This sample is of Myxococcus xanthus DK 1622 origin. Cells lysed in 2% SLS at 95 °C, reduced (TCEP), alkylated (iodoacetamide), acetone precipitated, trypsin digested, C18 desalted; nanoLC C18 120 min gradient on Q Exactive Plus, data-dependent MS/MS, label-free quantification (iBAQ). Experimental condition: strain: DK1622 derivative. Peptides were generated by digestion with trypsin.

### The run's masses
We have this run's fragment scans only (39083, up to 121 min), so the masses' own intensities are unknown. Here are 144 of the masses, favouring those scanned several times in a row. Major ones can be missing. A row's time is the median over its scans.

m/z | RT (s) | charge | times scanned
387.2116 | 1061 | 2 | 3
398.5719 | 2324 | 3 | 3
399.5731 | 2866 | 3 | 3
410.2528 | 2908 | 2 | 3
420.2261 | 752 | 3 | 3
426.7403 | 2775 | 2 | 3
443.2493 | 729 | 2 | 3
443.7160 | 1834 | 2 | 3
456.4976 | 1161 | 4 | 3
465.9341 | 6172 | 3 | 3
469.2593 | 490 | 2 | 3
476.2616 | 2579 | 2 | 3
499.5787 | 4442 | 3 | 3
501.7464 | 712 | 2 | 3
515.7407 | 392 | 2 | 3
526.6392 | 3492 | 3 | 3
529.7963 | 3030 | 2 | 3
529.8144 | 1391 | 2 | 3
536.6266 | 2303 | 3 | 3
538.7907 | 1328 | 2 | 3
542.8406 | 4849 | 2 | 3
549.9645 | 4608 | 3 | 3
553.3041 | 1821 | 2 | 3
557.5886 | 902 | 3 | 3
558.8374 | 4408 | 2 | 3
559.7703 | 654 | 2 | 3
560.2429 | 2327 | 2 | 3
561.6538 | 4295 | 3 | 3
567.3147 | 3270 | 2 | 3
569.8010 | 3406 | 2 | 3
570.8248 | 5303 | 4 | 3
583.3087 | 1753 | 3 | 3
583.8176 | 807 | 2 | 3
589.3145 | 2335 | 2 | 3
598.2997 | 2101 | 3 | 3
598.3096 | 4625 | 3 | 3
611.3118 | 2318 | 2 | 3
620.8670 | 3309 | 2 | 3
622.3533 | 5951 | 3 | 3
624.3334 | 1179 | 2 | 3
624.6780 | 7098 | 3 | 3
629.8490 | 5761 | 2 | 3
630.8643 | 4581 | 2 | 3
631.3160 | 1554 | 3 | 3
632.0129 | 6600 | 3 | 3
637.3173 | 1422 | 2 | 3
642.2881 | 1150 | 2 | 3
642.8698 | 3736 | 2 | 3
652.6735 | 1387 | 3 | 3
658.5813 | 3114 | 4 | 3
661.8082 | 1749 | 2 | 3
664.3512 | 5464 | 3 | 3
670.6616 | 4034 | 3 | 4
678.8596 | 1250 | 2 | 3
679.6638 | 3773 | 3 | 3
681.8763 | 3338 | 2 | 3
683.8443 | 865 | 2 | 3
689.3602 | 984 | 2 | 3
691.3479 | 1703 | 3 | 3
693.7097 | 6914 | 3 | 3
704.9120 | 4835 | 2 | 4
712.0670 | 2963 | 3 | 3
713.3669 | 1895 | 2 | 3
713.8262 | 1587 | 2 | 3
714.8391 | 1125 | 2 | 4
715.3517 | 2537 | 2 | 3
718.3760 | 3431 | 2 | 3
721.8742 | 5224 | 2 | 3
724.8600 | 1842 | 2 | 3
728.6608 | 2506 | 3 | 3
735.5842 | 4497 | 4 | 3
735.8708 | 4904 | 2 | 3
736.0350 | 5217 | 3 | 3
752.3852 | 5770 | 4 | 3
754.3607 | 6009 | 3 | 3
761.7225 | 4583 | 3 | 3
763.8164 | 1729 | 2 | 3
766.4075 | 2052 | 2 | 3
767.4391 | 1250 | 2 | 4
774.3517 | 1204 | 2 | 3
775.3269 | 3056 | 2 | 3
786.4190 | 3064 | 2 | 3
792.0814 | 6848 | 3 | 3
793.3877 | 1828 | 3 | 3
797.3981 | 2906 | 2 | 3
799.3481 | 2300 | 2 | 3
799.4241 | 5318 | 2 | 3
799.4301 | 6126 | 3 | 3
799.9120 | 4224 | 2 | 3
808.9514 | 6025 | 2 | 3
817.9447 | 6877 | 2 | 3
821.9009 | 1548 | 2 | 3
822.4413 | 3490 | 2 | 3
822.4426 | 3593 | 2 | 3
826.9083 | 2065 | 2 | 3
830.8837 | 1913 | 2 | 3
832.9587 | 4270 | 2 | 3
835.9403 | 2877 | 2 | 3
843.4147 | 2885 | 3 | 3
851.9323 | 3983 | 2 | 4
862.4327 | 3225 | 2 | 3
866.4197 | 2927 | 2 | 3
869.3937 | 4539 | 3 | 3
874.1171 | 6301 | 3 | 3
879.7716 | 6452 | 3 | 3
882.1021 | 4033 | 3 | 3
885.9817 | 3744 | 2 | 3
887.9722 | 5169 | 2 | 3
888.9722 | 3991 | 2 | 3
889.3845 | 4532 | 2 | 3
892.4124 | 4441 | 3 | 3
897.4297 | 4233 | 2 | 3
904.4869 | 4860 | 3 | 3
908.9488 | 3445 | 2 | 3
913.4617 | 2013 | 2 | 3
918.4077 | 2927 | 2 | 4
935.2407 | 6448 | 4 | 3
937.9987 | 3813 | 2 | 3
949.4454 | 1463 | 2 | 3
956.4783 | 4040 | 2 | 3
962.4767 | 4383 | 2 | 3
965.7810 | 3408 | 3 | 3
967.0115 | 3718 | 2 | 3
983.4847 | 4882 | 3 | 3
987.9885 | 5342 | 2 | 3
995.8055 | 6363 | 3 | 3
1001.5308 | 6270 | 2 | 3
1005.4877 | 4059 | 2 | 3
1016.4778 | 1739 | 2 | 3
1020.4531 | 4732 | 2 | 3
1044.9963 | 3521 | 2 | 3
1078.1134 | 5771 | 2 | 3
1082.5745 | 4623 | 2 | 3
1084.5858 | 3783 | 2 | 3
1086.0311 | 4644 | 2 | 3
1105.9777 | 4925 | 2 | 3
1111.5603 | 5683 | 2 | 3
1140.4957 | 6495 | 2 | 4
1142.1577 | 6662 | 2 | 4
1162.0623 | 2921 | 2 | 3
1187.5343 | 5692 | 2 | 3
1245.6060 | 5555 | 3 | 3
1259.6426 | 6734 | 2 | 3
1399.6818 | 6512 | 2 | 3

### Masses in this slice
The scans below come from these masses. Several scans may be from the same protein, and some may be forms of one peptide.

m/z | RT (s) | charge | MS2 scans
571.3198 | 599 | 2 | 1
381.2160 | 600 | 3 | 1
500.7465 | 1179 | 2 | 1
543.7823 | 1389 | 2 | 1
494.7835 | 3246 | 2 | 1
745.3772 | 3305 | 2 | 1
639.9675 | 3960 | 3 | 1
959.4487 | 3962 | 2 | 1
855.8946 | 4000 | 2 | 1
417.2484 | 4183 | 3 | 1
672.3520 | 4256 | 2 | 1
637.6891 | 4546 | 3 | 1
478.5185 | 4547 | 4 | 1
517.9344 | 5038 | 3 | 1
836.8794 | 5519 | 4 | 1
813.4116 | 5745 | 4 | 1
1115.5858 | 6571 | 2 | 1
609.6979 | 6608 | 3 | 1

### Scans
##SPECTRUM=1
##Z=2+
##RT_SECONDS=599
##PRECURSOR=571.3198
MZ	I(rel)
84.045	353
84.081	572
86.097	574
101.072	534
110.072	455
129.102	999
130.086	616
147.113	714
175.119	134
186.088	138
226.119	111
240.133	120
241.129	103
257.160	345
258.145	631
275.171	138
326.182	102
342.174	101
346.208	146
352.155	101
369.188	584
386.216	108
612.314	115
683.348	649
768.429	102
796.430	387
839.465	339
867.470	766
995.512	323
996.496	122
First choice: TRQPEALAQK [99%]
Protein: 4-alpha-glucanotransferase (malQ, Q1CYD7)
Annotated peaks: y1 147.113; y2 275.171; y3 346.208; b3 386.216; b5 612.314; b6 683.348; b6^2 342.174; b7 796.430; b8 867.470; b9 995.512; y1-18 129.102; y1-17 130.086; y2-17 258.145; y5-17^2 257.160; b2-17 241.129; b3-17 369.188; int. QP 226.119; imm E-18 84.045; imm K-17 84.081; imm L/I 86.097; imm Q 101.072

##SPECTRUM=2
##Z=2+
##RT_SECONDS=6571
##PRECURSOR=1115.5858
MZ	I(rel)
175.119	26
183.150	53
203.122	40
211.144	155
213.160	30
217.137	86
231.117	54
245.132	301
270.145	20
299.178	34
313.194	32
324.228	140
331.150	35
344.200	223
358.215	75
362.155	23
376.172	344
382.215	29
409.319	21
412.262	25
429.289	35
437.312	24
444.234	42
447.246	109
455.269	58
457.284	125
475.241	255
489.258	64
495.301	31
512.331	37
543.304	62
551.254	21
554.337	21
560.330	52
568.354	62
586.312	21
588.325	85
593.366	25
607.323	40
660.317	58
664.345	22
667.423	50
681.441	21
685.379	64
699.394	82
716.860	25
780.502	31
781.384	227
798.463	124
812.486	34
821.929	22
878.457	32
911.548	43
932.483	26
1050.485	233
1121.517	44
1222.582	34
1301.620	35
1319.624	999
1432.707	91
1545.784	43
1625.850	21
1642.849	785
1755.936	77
First choice: MLMVLPLLPTAPGDSSPYATR [99%]
Protein: 4-alpha-glucanotransferase (malQ, Q1CYD7)
Annotated peaks: y1 175.119; y5 607.323; y7 781.384; y10 1050.485; y11 1121.517; y12 1222.582; y13 1319.624; y13^2 660.317; y14 1432.707; y14^2 716.860; y15 1545.784; y16 1642.849; y16^2 821.929; y17 1755.936; b2 245.132; b3 376.172; b4 475.241; b5 588.325; b6 685.379; b7 798.463; b8 911.548; y13-18 1301.620; a2 217.137; a4 447.246; a5 560.330; int. LP-28 183.150; int. MV-28 203.122; int. LP 211.144; int. VL 213.160; int. MV 231.117; int. PTA 270.145; int. LPL 324.228; int. LMV 344.200; int. LPLL 437.312; int. LMVL 457.284; int. PLLPTA 593.366

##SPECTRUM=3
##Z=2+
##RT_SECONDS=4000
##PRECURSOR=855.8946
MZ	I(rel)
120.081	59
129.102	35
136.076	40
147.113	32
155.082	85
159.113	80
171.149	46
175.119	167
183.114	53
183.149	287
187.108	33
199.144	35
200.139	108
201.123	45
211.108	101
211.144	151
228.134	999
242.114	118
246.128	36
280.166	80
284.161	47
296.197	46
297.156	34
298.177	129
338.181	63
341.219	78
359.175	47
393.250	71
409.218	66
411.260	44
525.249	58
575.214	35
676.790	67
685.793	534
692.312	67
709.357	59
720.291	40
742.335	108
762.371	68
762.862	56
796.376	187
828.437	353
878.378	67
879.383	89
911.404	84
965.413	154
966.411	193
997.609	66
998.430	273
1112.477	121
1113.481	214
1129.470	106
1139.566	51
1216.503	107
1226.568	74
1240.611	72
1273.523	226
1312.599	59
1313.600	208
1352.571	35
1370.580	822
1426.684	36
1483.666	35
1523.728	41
First choice: INLPGSMSDSNWAYR [90%]
Protein: 4-alpha-glucanotransferase (malQ, Q1CYD7)
Annotated peaks: y1 175.119; y2 338.181; y3 409.218; y6 796.376; y7 911.404; y8 998.430; y9 1129.470; y10 1216.503; y11 1273.523; y12 1370.580; y12^2 685.793; y13 1483.666; y13^2 742.335; b2 228.134; b3 341.219; y5-17 692.312; y12-18 1352.571; y12-18^2 676.790; b2-17 211.108; a2 200.139; int. PG 155.082; int. LP-28 183.149; int. LP 211.144; int. PGS 242.114; int. PGSMSD 575.214; imm Y 136.076
Probable second peptide in the scan: SVPISLFSGEGATC(cam)QR, charge 2, m/z 854.92; its peaks: b2 187.108; b3 284.161; y8 878.378; y9 965.413; y10 1112.477; y12 1312.599

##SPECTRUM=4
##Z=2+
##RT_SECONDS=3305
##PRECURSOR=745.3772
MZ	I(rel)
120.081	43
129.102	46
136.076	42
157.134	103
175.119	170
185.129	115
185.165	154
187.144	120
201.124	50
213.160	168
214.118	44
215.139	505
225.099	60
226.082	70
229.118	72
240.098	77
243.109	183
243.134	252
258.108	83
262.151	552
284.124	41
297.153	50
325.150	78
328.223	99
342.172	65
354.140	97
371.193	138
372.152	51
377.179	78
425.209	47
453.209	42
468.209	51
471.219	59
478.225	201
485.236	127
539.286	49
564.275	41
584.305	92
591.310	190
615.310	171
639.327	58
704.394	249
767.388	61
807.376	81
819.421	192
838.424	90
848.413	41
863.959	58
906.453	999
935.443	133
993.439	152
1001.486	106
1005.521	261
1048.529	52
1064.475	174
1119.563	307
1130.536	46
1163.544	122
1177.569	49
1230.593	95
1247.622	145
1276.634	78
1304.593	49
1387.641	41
First choice: IEQNVSDLLTDSR [99%]
Protein: 4-alpha-glucanotransferase (malQ, Q1CYD7)
Annotated peaks: y1 175.119; y2 262.151; y3 377.179; y4 478.225; y5 591.310; y6 704.394; y7 819.421; y8 906.453; y9 1005.521; y10 1119.563; y11 1247.622; b2 243.134; b3 371.193; b4 485.236; b5 584.305; y11-17 1230.593; y11-18^2 615.310; b4-17 468.209; a2 215.139; int. DL-28 201.124; int. NV 214.118; int. DL 229.118; int. EQ-18 240.098; int. QN 243.109; int. EQ 258.108; int. LLT 328.223; int. EQN-18 354.140; int. EQN 372.152; int. EQNV 471.219
Probable second peptide in the scan: LVVELSSNEETLR, charge 2, m/z 744.90; its peaks: b2 213.160; y7 848.413; y8 935.443; y9 1048.529; y10 1177.569; y11 1276.634

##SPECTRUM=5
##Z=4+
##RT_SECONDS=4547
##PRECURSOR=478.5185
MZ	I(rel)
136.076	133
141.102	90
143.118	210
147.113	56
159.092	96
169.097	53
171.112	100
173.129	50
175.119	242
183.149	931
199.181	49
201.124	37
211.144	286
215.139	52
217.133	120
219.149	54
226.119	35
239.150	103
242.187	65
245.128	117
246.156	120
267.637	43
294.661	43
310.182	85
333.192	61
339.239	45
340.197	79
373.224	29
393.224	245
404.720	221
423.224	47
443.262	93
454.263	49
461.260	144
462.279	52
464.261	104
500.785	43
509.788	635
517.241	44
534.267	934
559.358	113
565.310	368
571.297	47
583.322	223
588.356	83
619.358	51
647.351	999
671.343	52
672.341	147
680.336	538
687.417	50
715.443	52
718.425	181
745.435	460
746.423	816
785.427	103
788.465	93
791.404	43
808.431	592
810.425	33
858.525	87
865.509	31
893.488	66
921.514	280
First choice: VRYDLVFPLKDTAFAR [99%]
Protein: 4-alpha-glucanotransferase (malQ, Q1CYD7)
Annotated peaks: y1 175.119; y2 246.156; y3 393.224; y4 464.261; y5 565.310; y6 680.336; y7 808.431; y7^2 404.720; y8 921.514; y8^2 461.260; y9^2 509.788; y9^3 340.197; y10^2 583.322; b4 534.267; b4^2 267.637; b5 647.351; b6 746.423; b7 893.488; y7-17 791.404; y9-18^2 500.785; b2-17 239.150; b4-17 517.241; a5 619.358; a6 718.425; int. PL-28 183.149; int. PL 211.144; int. FP-28 217.133; int. LK 242.187; int. FP 245.128; int. PLK 339.239; int. PLKD 454.263; imm Y 136.076

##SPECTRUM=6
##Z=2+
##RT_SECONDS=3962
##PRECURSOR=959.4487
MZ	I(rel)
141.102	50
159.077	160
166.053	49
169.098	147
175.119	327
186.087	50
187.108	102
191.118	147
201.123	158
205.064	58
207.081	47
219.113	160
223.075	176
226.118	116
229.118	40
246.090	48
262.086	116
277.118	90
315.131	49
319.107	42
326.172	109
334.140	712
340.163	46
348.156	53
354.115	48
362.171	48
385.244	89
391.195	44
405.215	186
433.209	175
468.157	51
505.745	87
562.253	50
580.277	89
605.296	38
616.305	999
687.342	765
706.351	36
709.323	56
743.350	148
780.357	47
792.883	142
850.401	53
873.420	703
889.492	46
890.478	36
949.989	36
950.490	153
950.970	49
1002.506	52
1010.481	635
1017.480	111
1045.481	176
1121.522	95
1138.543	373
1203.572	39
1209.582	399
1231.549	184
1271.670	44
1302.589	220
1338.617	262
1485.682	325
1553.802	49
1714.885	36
First choice: AFDVFEAQHWAPQSER [99%]
Protein: 4-alpha-glucanotransferase (malQ, Q1CYD7)
Annotated peaks: y1 175.119; y3 391.195; y5 616.305; y6 687.342; y7 873.420; y8 1010.481; y8^2 505.745; y9 1138.543; y10 1209.582; y10^2 605.296; y11 1338.617; y12 1485.682; y12^2 743.350; y13^2 792.883; y14^2 850.401; b2 219.113; b3 334.140; b4 433.209; b5 580.277; b6 709.323; b7 780.357; b9 1045.481; b10 1231.549; b11 1302.589; y9-17 1121.522; a2 191.118; a4 405.215; a9 1017.480; int. AP-28 141.102; int. AP 169.098; int. PQ 226.118; int. FE 277.118; int. FEA 348.156; int. FDV 362.171

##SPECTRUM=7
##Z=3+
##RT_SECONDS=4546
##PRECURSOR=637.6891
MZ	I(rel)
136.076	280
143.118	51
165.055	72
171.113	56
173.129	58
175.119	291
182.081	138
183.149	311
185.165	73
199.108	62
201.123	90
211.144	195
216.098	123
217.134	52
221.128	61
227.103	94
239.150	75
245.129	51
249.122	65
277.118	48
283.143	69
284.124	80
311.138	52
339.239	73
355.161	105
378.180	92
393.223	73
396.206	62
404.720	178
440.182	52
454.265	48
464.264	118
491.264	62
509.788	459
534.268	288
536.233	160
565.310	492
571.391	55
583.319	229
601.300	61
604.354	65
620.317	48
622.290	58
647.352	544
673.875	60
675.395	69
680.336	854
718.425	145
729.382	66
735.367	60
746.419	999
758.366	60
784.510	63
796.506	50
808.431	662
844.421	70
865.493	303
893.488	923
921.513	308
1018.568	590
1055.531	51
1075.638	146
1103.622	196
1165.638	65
The same neutral mass as scan 5, in a different charge state and at about the same time. Recurring here: scan 5's y4, y5, y6, y7, y7^2, y8, y9^2 and y10^2.
First choice: VRYDLVFPLKDTAFAR [99%]
Protein: 4-alpha-glucanotransferase (malQ, Q1CYD7)
Annotated peaks: y1 175.119; y3 393.223; y4 464.264; y5 565.310; y6 680.336; y7 808.431; y7^2 404.720; y8 921.513; y9 1018.568; y9^2 509.788; y10 1165.638; y10^2 583.319; b4 534.268; b5 647.352; b6 746.419; b7 893.488; b9 1103.622; b11^2 673.875; y7-17^2 396.206; b2-17 239.150; a6 718.425; a7 865.493; a9 1075.638; int. PL-28 183.149; int. PL 211.144; int. FP-28 217.134; int. FP 245.129; int. PLK 339.239; int. PLKD 454.265; imm Y 136.076

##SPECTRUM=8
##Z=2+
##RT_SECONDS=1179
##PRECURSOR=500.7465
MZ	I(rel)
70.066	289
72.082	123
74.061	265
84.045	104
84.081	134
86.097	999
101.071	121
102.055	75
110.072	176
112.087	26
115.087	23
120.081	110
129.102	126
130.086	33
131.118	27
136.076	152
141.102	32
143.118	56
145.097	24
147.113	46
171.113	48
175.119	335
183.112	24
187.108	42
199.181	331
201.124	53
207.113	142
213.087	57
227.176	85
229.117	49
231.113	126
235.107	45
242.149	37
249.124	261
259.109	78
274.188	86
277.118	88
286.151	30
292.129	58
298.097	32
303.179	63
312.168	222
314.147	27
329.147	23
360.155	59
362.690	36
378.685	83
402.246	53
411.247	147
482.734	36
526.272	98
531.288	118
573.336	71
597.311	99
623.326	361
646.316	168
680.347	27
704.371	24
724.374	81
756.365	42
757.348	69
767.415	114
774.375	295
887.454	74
First choice: EFTPDVHR [98%]
Protein: 4-alpha-glucanotransferase (malQ, Q1CYD7)
Annotated peaks: y1 175.119; y3 411.247; y4 526.272; y5 623.326; y5^2 312.168; y6 724.374; y6^2 362.690; b2 277.118; b2-18 259.109; b3-18 360.155; a1 102.055; a2 249.124; imm P 70.066; imm V 72.082; imm T 74.061; imm E-18 84.045; imm H 110.072; imm R-17 112.087; imm F 120.081
Probable second peptide in the scan: ILQDEVQR, charge 2, m/z 500.78; its peaks: b2 227.176; y2 303.179; y3 402.246; y4 531.288; y5 646.316; y6 774.375; y7 887.454

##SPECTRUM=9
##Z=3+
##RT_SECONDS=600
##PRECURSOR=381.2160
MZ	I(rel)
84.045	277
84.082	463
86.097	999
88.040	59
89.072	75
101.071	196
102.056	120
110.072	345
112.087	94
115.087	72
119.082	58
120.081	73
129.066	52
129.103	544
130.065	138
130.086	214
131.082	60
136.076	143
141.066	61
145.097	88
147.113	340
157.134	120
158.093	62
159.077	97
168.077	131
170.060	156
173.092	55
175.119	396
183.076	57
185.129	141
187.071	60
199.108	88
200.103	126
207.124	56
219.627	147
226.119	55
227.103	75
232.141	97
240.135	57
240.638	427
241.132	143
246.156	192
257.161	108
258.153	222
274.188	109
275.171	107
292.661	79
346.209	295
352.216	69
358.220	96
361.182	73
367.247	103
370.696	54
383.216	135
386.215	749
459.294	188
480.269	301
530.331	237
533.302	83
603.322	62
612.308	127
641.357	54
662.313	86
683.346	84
The same neutral mass as scan 1, at another charge and at about the same time. Recurring here: that scan's b3, b5, b6, y1, y2 and y3.
First choice: TRQPEALAQK [99%]
Protein: 4-alpha-glucanotransferase (malQ, Q1CYD7)
Annotated peaks: y1 147.113; y2 275.171; y3 346.209; y4 459.294; y5 530.331; b2 258.153; b3 386.215; b5 612.308; b6 683.346; y1-18 129.103; y1-17 130.086; y2-18 257.161; y6-18 641.357; b2-17 241.132; a3 358.220; imm E-18 84.045; imm K-17 84.082; imm L/I 86.097; imm Q 101.071; imm E 102.056; imm R-17 112.087

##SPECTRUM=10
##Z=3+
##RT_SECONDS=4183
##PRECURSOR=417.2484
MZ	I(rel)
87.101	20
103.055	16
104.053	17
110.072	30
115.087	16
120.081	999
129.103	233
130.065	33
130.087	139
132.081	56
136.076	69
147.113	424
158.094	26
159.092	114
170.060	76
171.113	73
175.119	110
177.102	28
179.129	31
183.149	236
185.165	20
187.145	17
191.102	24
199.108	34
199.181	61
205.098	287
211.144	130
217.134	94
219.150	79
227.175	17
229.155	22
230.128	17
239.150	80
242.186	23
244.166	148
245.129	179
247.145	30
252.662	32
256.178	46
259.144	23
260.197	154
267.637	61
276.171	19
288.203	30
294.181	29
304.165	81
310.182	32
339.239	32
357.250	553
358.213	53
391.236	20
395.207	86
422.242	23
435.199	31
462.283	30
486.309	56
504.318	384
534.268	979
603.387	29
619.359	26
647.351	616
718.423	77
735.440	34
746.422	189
Relative to scan 5, the neutral mass is about 661.32 Da lighter. Recurring here: scan 5's b4, b4^2, b5 and b6. Moved by the same mass, divided by the ion's charge: scan 5's y7 to 147.113 (y1 here), y8 to 260.197 (y2 here), y9^2 to 179.129 (y3^2 here), y10^2 to 252.662 (y4^2 here).
First choice: VRYDLVFPLK [99%]
Protein: 4-alpha-glucanotransferase (malQ, Q1CYD7)
Annotated peaks: y1 147.113; y2 260.197; y3 357.250; y3^2 179.129; y4 504.318; y4^2 252.662; y5 603.387; b2 256.178; b4 534.268; b4^2 267.637; b5 647.351; b6 746.422; y1-18 129.103; y1-17 130.087; y2-18 242.186; y3-18 339.239; y4-18 486.309; b2-17 239.150; b2-17^2 120.081; a5 619.359; a6 718.423; int. PL-28 183.149; int. PL 211.144; int. FP-28 217.134; int. VF-28 219.150; int. FP 245.129; int. VF 247.145; int. FPL 358.213; int. RYD 435.199; imm Y 136.076

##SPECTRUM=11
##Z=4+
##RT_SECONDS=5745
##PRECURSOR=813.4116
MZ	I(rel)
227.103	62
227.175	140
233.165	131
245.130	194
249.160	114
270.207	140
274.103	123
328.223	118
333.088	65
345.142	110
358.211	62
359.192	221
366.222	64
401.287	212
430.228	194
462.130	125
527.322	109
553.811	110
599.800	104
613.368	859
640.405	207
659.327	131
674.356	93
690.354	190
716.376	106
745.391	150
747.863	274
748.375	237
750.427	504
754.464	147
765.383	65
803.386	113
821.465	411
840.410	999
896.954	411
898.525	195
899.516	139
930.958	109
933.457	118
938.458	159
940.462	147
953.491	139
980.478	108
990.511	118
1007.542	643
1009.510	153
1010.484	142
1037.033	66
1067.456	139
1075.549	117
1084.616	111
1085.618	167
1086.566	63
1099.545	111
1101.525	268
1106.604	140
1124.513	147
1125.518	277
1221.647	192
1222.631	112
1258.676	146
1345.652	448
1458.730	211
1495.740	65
First choice: AKDVLLC(cam)GDEPFIIGQDSADVWAHPDILR [99%]
Protein: 4-alpha-glucanotransferase (malQ, Q1CYD7)
Annotated peaks: y3 401.287; y5 613.368; y6 750.427; y7 821.465; y8 1007.542; y9 1106.604; y9^2 553.811; y10 1221.647; y12^2 690.354; y13^2 747.863; y15^2 840.410; y16^2 896.954; y17^2 953.491; y19^2 1075.549; b5 527.322; b6 640.405; b10 1101.525; b11^2 599.800; b12 1345.652; b13 1458.730; y8-17 990.511; y14-17^2 803.386; int. EP 227.103; int. LL 227.175; int. PF 245.130; int. DSA 274.103; int. C(cam)GD 333.088; int. PFI 358.211; int. C(cam)GDE 462.130

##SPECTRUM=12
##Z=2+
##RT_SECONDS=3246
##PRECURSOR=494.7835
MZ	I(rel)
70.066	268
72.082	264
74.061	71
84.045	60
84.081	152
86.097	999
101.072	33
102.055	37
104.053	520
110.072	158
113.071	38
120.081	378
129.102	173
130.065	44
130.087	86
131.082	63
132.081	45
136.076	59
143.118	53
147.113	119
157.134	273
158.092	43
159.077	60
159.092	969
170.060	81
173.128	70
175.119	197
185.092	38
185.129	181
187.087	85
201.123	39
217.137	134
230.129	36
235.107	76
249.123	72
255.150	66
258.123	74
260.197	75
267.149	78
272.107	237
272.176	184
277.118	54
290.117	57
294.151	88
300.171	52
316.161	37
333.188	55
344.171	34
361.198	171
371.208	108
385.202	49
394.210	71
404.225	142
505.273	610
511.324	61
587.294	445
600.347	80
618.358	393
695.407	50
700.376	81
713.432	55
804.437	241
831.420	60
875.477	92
First choice: LAWLTASAR [99%]
Protein: 4-alpha-glucanotransferase (malQ, Q1CYD7)
Annotated peaks: y1 175.119; y3 333.188; y4 404.225; y5 505.273; y6 618.358; y7 804.437; y8 875.477; b2 185.129; b3 371.208; y1-17 158.092; y3-17 316.161; y6-18 600.347; y7-17^2 394.210; a2 157.134; int. AW-28 230.129; int. AW 258.123; int. WL-28 272.176; int. WL 300.171; imm T 74.061; imm L/I 86.097; imm W 159.092
Probable second peptide in the scan: GTMLPEWR, charge 2, m/z 495.25; its peaks: b2 159.077; b3 290.117; y2 361.198; y4 587.294; y5 700.376; y6 831.420

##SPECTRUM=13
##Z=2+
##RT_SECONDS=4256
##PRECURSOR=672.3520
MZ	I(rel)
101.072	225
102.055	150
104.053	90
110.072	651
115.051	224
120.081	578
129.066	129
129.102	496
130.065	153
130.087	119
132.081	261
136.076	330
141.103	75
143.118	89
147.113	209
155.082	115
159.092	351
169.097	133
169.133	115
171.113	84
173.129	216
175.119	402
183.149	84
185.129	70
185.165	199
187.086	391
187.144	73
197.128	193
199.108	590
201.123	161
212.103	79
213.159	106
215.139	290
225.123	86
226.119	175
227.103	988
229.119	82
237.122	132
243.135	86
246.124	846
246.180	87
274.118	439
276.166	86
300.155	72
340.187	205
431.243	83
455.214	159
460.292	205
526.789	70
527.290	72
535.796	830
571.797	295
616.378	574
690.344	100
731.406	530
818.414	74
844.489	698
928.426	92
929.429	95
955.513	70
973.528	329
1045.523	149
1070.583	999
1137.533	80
First choice: SWPELN(deam)GVAITR [99%]
Protein: 4-alpha-glucanotransferase (malQ, Q1CYD7)
Annotated peaks: y1 175.119; y2 276.166; y4 460.292; y6 616.378; y7 731.406; y8 844.489; y9 973.528; y10 1070.583; y10^2 535.796; b2 274.118; y9-18 955.513; y10-18^2 526.789; a2 246.124; int. VA-28 143.118; int. VA 171.113; int. AI 185.129; int. IT-28 187.144; int. IT-18 197.128; int. PE-28 199.108; int. LN(deam)-28 201.123; int. IT 215.139; int. EL-18 225.123; int. PE 227.103; int. LN(deam) 229.119; int. EL 243.135; int. PEL 340.187; int. PELN(deam) 455.214; imm E 102.055; imm W 159.092; y10-18^2 13C 527.290

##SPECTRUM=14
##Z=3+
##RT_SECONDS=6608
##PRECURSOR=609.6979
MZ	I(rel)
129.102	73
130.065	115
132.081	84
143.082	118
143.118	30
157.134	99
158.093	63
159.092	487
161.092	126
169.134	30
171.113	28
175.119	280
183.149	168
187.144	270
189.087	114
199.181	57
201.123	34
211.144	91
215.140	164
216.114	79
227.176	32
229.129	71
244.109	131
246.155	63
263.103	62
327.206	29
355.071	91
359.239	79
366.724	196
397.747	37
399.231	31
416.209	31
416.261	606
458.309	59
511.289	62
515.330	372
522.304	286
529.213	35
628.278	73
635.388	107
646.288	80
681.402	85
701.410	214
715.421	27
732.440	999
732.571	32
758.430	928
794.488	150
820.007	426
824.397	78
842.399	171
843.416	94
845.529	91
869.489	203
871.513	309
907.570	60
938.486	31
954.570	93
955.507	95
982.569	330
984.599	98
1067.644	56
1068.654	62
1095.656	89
First choice: STPGRLSGLLLPLFSLR [90%]
Protein: 4-alpha-glucanotransferase (malQ, Q1CYD7)
Annotated peaks: y1 175.119; y4 522.304; y5 635.388; y6 732.440; y6^2 366.724; y7 845.529; y15^2 820.007; b2 189.087; b9 869.489; b10 982.569; b11 1095.656; y1-17 158.093; y6-17 715.421; a2 161.092; a10 954.570
Probable second peptide in the scan: TLVC(cam)DGPVLLGWVGLAR, charge 3, m/z 609.34; its peaks: b2 215.140; y2 246.155; y3 359.239; y4 416.261; y5 515.330; b6 646.288; y6 701.410; y7 758.430; y8 871.513; y9 984.599

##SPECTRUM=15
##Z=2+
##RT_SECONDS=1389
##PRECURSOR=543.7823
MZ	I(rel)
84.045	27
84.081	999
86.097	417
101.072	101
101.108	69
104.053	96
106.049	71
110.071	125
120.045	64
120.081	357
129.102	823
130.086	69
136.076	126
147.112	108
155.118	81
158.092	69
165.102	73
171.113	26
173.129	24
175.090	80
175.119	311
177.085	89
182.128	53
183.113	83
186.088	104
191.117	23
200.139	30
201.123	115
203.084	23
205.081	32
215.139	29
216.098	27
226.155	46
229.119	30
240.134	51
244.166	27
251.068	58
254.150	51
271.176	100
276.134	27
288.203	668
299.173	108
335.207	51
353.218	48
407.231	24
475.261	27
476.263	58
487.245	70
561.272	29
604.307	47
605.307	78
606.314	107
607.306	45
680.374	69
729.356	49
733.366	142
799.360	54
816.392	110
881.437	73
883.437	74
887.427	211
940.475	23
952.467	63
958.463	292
First choice: KAASYYDLR [99%]
Protein: 4-alpha-glucanotransferase (malQ, Q1CYD7)
Annotated peaks: y1 175.119; y2 288.203; y5 729.356; y6 816.392; y7 887.427; y8 958.463; b2 200.139; b3 271.176; b7 799.360; y1-17 158.092; b2-18 182.128; b2-17 183.113; b3-17 254.150; a1 101.108; imm K-17 84.081; imm L/I 86.097; imm Y 136.076

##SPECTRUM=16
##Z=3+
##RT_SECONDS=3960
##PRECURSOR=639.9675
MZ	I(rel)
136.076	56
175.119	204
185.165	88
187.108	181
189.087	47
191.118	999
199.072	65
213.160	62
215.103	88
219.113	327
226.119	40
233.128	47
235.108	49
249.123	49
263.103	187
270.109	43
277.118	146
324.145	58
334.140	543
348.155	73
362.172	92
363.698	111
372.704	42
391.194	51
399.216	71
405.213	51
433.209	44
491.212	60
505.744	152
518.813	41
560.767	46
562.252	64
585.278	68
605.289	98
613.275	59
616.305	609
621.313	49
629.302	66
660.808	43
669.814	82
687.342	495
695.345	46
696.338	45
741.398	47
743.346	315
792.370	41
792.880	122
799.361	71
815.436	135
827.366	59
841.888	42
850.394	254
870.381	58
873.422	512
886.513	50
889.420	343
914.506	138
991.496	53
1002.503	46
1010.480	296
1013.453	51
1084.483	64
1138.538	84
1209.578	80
Same neutral mass as scan 6, in a different charge state and at about the same time. Recurring here: scan 6's y8, y8^2, y9, y10, y10^2, y12^2, y13^2 and y14^2.
First choice: AFDVFEAQHWAPQSER [99%]
Protein: 4-alpha-glucanotransferase (malQ, Q1CYD7)
Annotated peaks: y1 175.119; y3 391.194; y5 616.305; y6 687.342; y7 873.422; y8 1010.480; y8^2 505.744; y9 1138.538; y10 1209.578; y10^2 605.289; y11^2 669.814; y12^2 743.346; y13^2 792.880; y14^2 850.394; b2 219.113; b3 334.140; b4 433.209; y9-18^2 560.767; y11-18^2 660.808; y14-17^2 841.888; b14-17^2 799.361; a2 191.118; a4 405.213; int. DV-28 187.108; int. DV 215.103; int. PQ 226.119; int. FD-28 235.108; int. FE-28 249.123; int. FD 263.103; int. FE 277.118; int. HW 324.145; int. FEA 348.155; int. FDV 362.172; int. DVFE 491.212

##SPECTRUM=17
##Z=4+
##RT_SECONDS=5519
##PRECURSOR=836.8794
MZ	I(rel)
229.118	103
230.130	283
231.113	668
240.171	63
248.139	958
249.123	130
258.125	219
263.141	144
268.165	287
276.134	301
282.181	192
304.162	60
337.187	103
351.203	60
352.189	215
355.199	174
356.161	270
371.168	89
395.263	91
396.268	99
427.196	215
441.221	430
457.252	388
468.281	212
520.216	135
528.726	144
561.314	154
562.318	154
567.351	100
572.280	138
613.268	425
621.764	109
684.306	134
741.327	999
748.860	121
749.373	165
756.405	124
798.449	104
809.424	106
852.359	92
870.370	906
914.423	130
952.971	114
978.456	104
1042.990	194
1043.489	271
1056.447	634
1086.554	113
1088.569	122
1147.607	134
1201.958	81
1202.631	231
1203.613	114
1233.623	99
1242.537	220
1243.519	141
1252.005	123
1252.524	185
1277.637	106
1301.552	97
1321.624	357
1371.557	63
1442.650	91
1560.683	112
First choice: QFPAVSLVTTGTHDTDTMAEWWEGAGDHER [90%]
Protein: 4-alpha-glucanotransferase (malQ, Q1CYD7)
Annotated peaks: y2 304.162; y3 441.221; y5 613.268; y6 684.306; y7 741.327; y7^2 371.168; y8 870.370; y9 1056.447; y9^2 528.726; y10 1242.537; y10^2 621.764; y11 1371.557; y22^2 1252.005; y23^2 1301.552; b2 276.134; b12 1202.631; y8-18 852.359; y9-17^2 520.216; y22-17^2 1243.519; y26-17^2 1442.650; b2-18 258.125; b3-17 356.161; b4-17 427.196; b19-18^2 978.456; b20-18^2 1042.990; b20-17^2 1043.489; a2 248.139; int. PAV 268.165; int. PAVS 355.199; int. PAVSL 468.281; int. PAVSLV 567.351

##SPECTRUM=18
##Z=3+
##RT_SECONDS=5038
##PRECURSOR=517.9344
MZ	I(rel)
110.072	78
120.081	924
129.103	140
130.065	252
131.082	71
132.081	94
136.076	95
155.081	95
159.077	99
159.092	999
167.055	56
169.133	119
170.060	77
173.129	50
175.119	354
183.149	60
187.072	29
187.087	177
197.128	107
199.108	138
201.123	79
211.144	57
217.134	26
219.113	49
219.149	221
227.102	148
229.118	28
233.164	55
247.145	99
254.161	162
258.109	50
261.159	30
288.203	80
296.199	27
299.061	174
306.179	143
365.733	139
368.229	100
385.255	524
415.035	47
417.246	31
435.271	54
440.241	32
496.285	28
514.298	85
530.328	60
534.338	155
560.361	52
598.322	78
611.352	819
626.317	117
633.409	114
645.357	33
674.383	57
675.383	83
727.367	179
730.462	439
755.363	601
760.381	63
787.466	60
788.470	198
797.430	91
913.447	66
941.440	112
First choice: RPWWEWPEPLR [99%]
Protein: 4-alpha-glucanotransferase (malQ, Q1CYD7)
Annotated peaks: y1 175.119; y2 288.203; y3 385.255; y4 514.298; y5 611.352; y5^2 306.179; y6 797.430; b2 254.161; b3 440.241; b4 626.317; b5 755.363; b6 941.440; y3-17 368.229; y4-18 496.285; a4 598.322; a5 727.367; a6 913.447; int. PL-28 183.149; int. PE-28 199.108; int. PL 211.144; int. PE 227.102; imm W 159.092

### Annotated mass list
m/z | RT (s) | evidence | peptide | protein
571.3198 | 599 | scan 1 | TRQPEALAQK | malQ
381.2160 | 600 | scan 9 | TRQPEALAQK | malQ
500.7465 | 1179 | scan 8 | EFTPDVHR | malQ
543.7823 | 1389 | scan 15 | KAASYYDLR | malQ
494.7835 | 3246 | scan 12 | LAWLTASAR | malQ
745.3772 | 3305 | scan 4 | IEQNVSDLLTDSR | malQ
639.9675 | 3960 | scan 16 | AFDVFEAQHWAPQSER | malQ
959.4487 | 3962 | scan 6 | AFDVFEAQHWAPQSER | malQ
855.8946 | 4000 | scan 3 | INLPGSMSDSNWAYR | malQ
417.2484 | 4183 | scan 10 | VRYDLVFPLK | malQ
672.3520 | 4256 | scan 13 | SWPELN(deam)GVAITR | malQ
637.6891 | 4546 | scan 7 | VRYDLVFPLKDTAFAR | malQ
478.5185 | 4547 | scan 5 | VRYDLVFPLKDTAFAR | malQ
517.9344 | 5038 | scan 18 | RPWWEWPEPLR | malQ
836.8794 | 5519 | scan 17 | QFPAVSLVTTGTHDTDTMAEWWEGAGDHER | malQ
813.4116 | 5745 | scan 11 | AKDVLLC(cam)GDEPFIIGQDSADVWAHPDILR | malQ
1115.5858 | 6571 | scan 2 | MLMVLPLLPTAPGDSSPYATR | malQ
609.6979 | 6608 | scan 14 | STPGRLSGLLLPLFSLR | malQ

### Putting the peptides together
- Scans 1, 2, 3, 4, 5, 6, 7, 8, 9, 10, 11, 12, 13, 14, 15, 16, 17 and 18: 15 peptides of 4-alpha-glucanotransferase (malQ, Q1CYD7). These scans cover residues 2-18, 45-65, 109-140, 171-191, 222-250, 293-301, 390-419, 425-444, 472-499 and 507-515 of its 516 residues.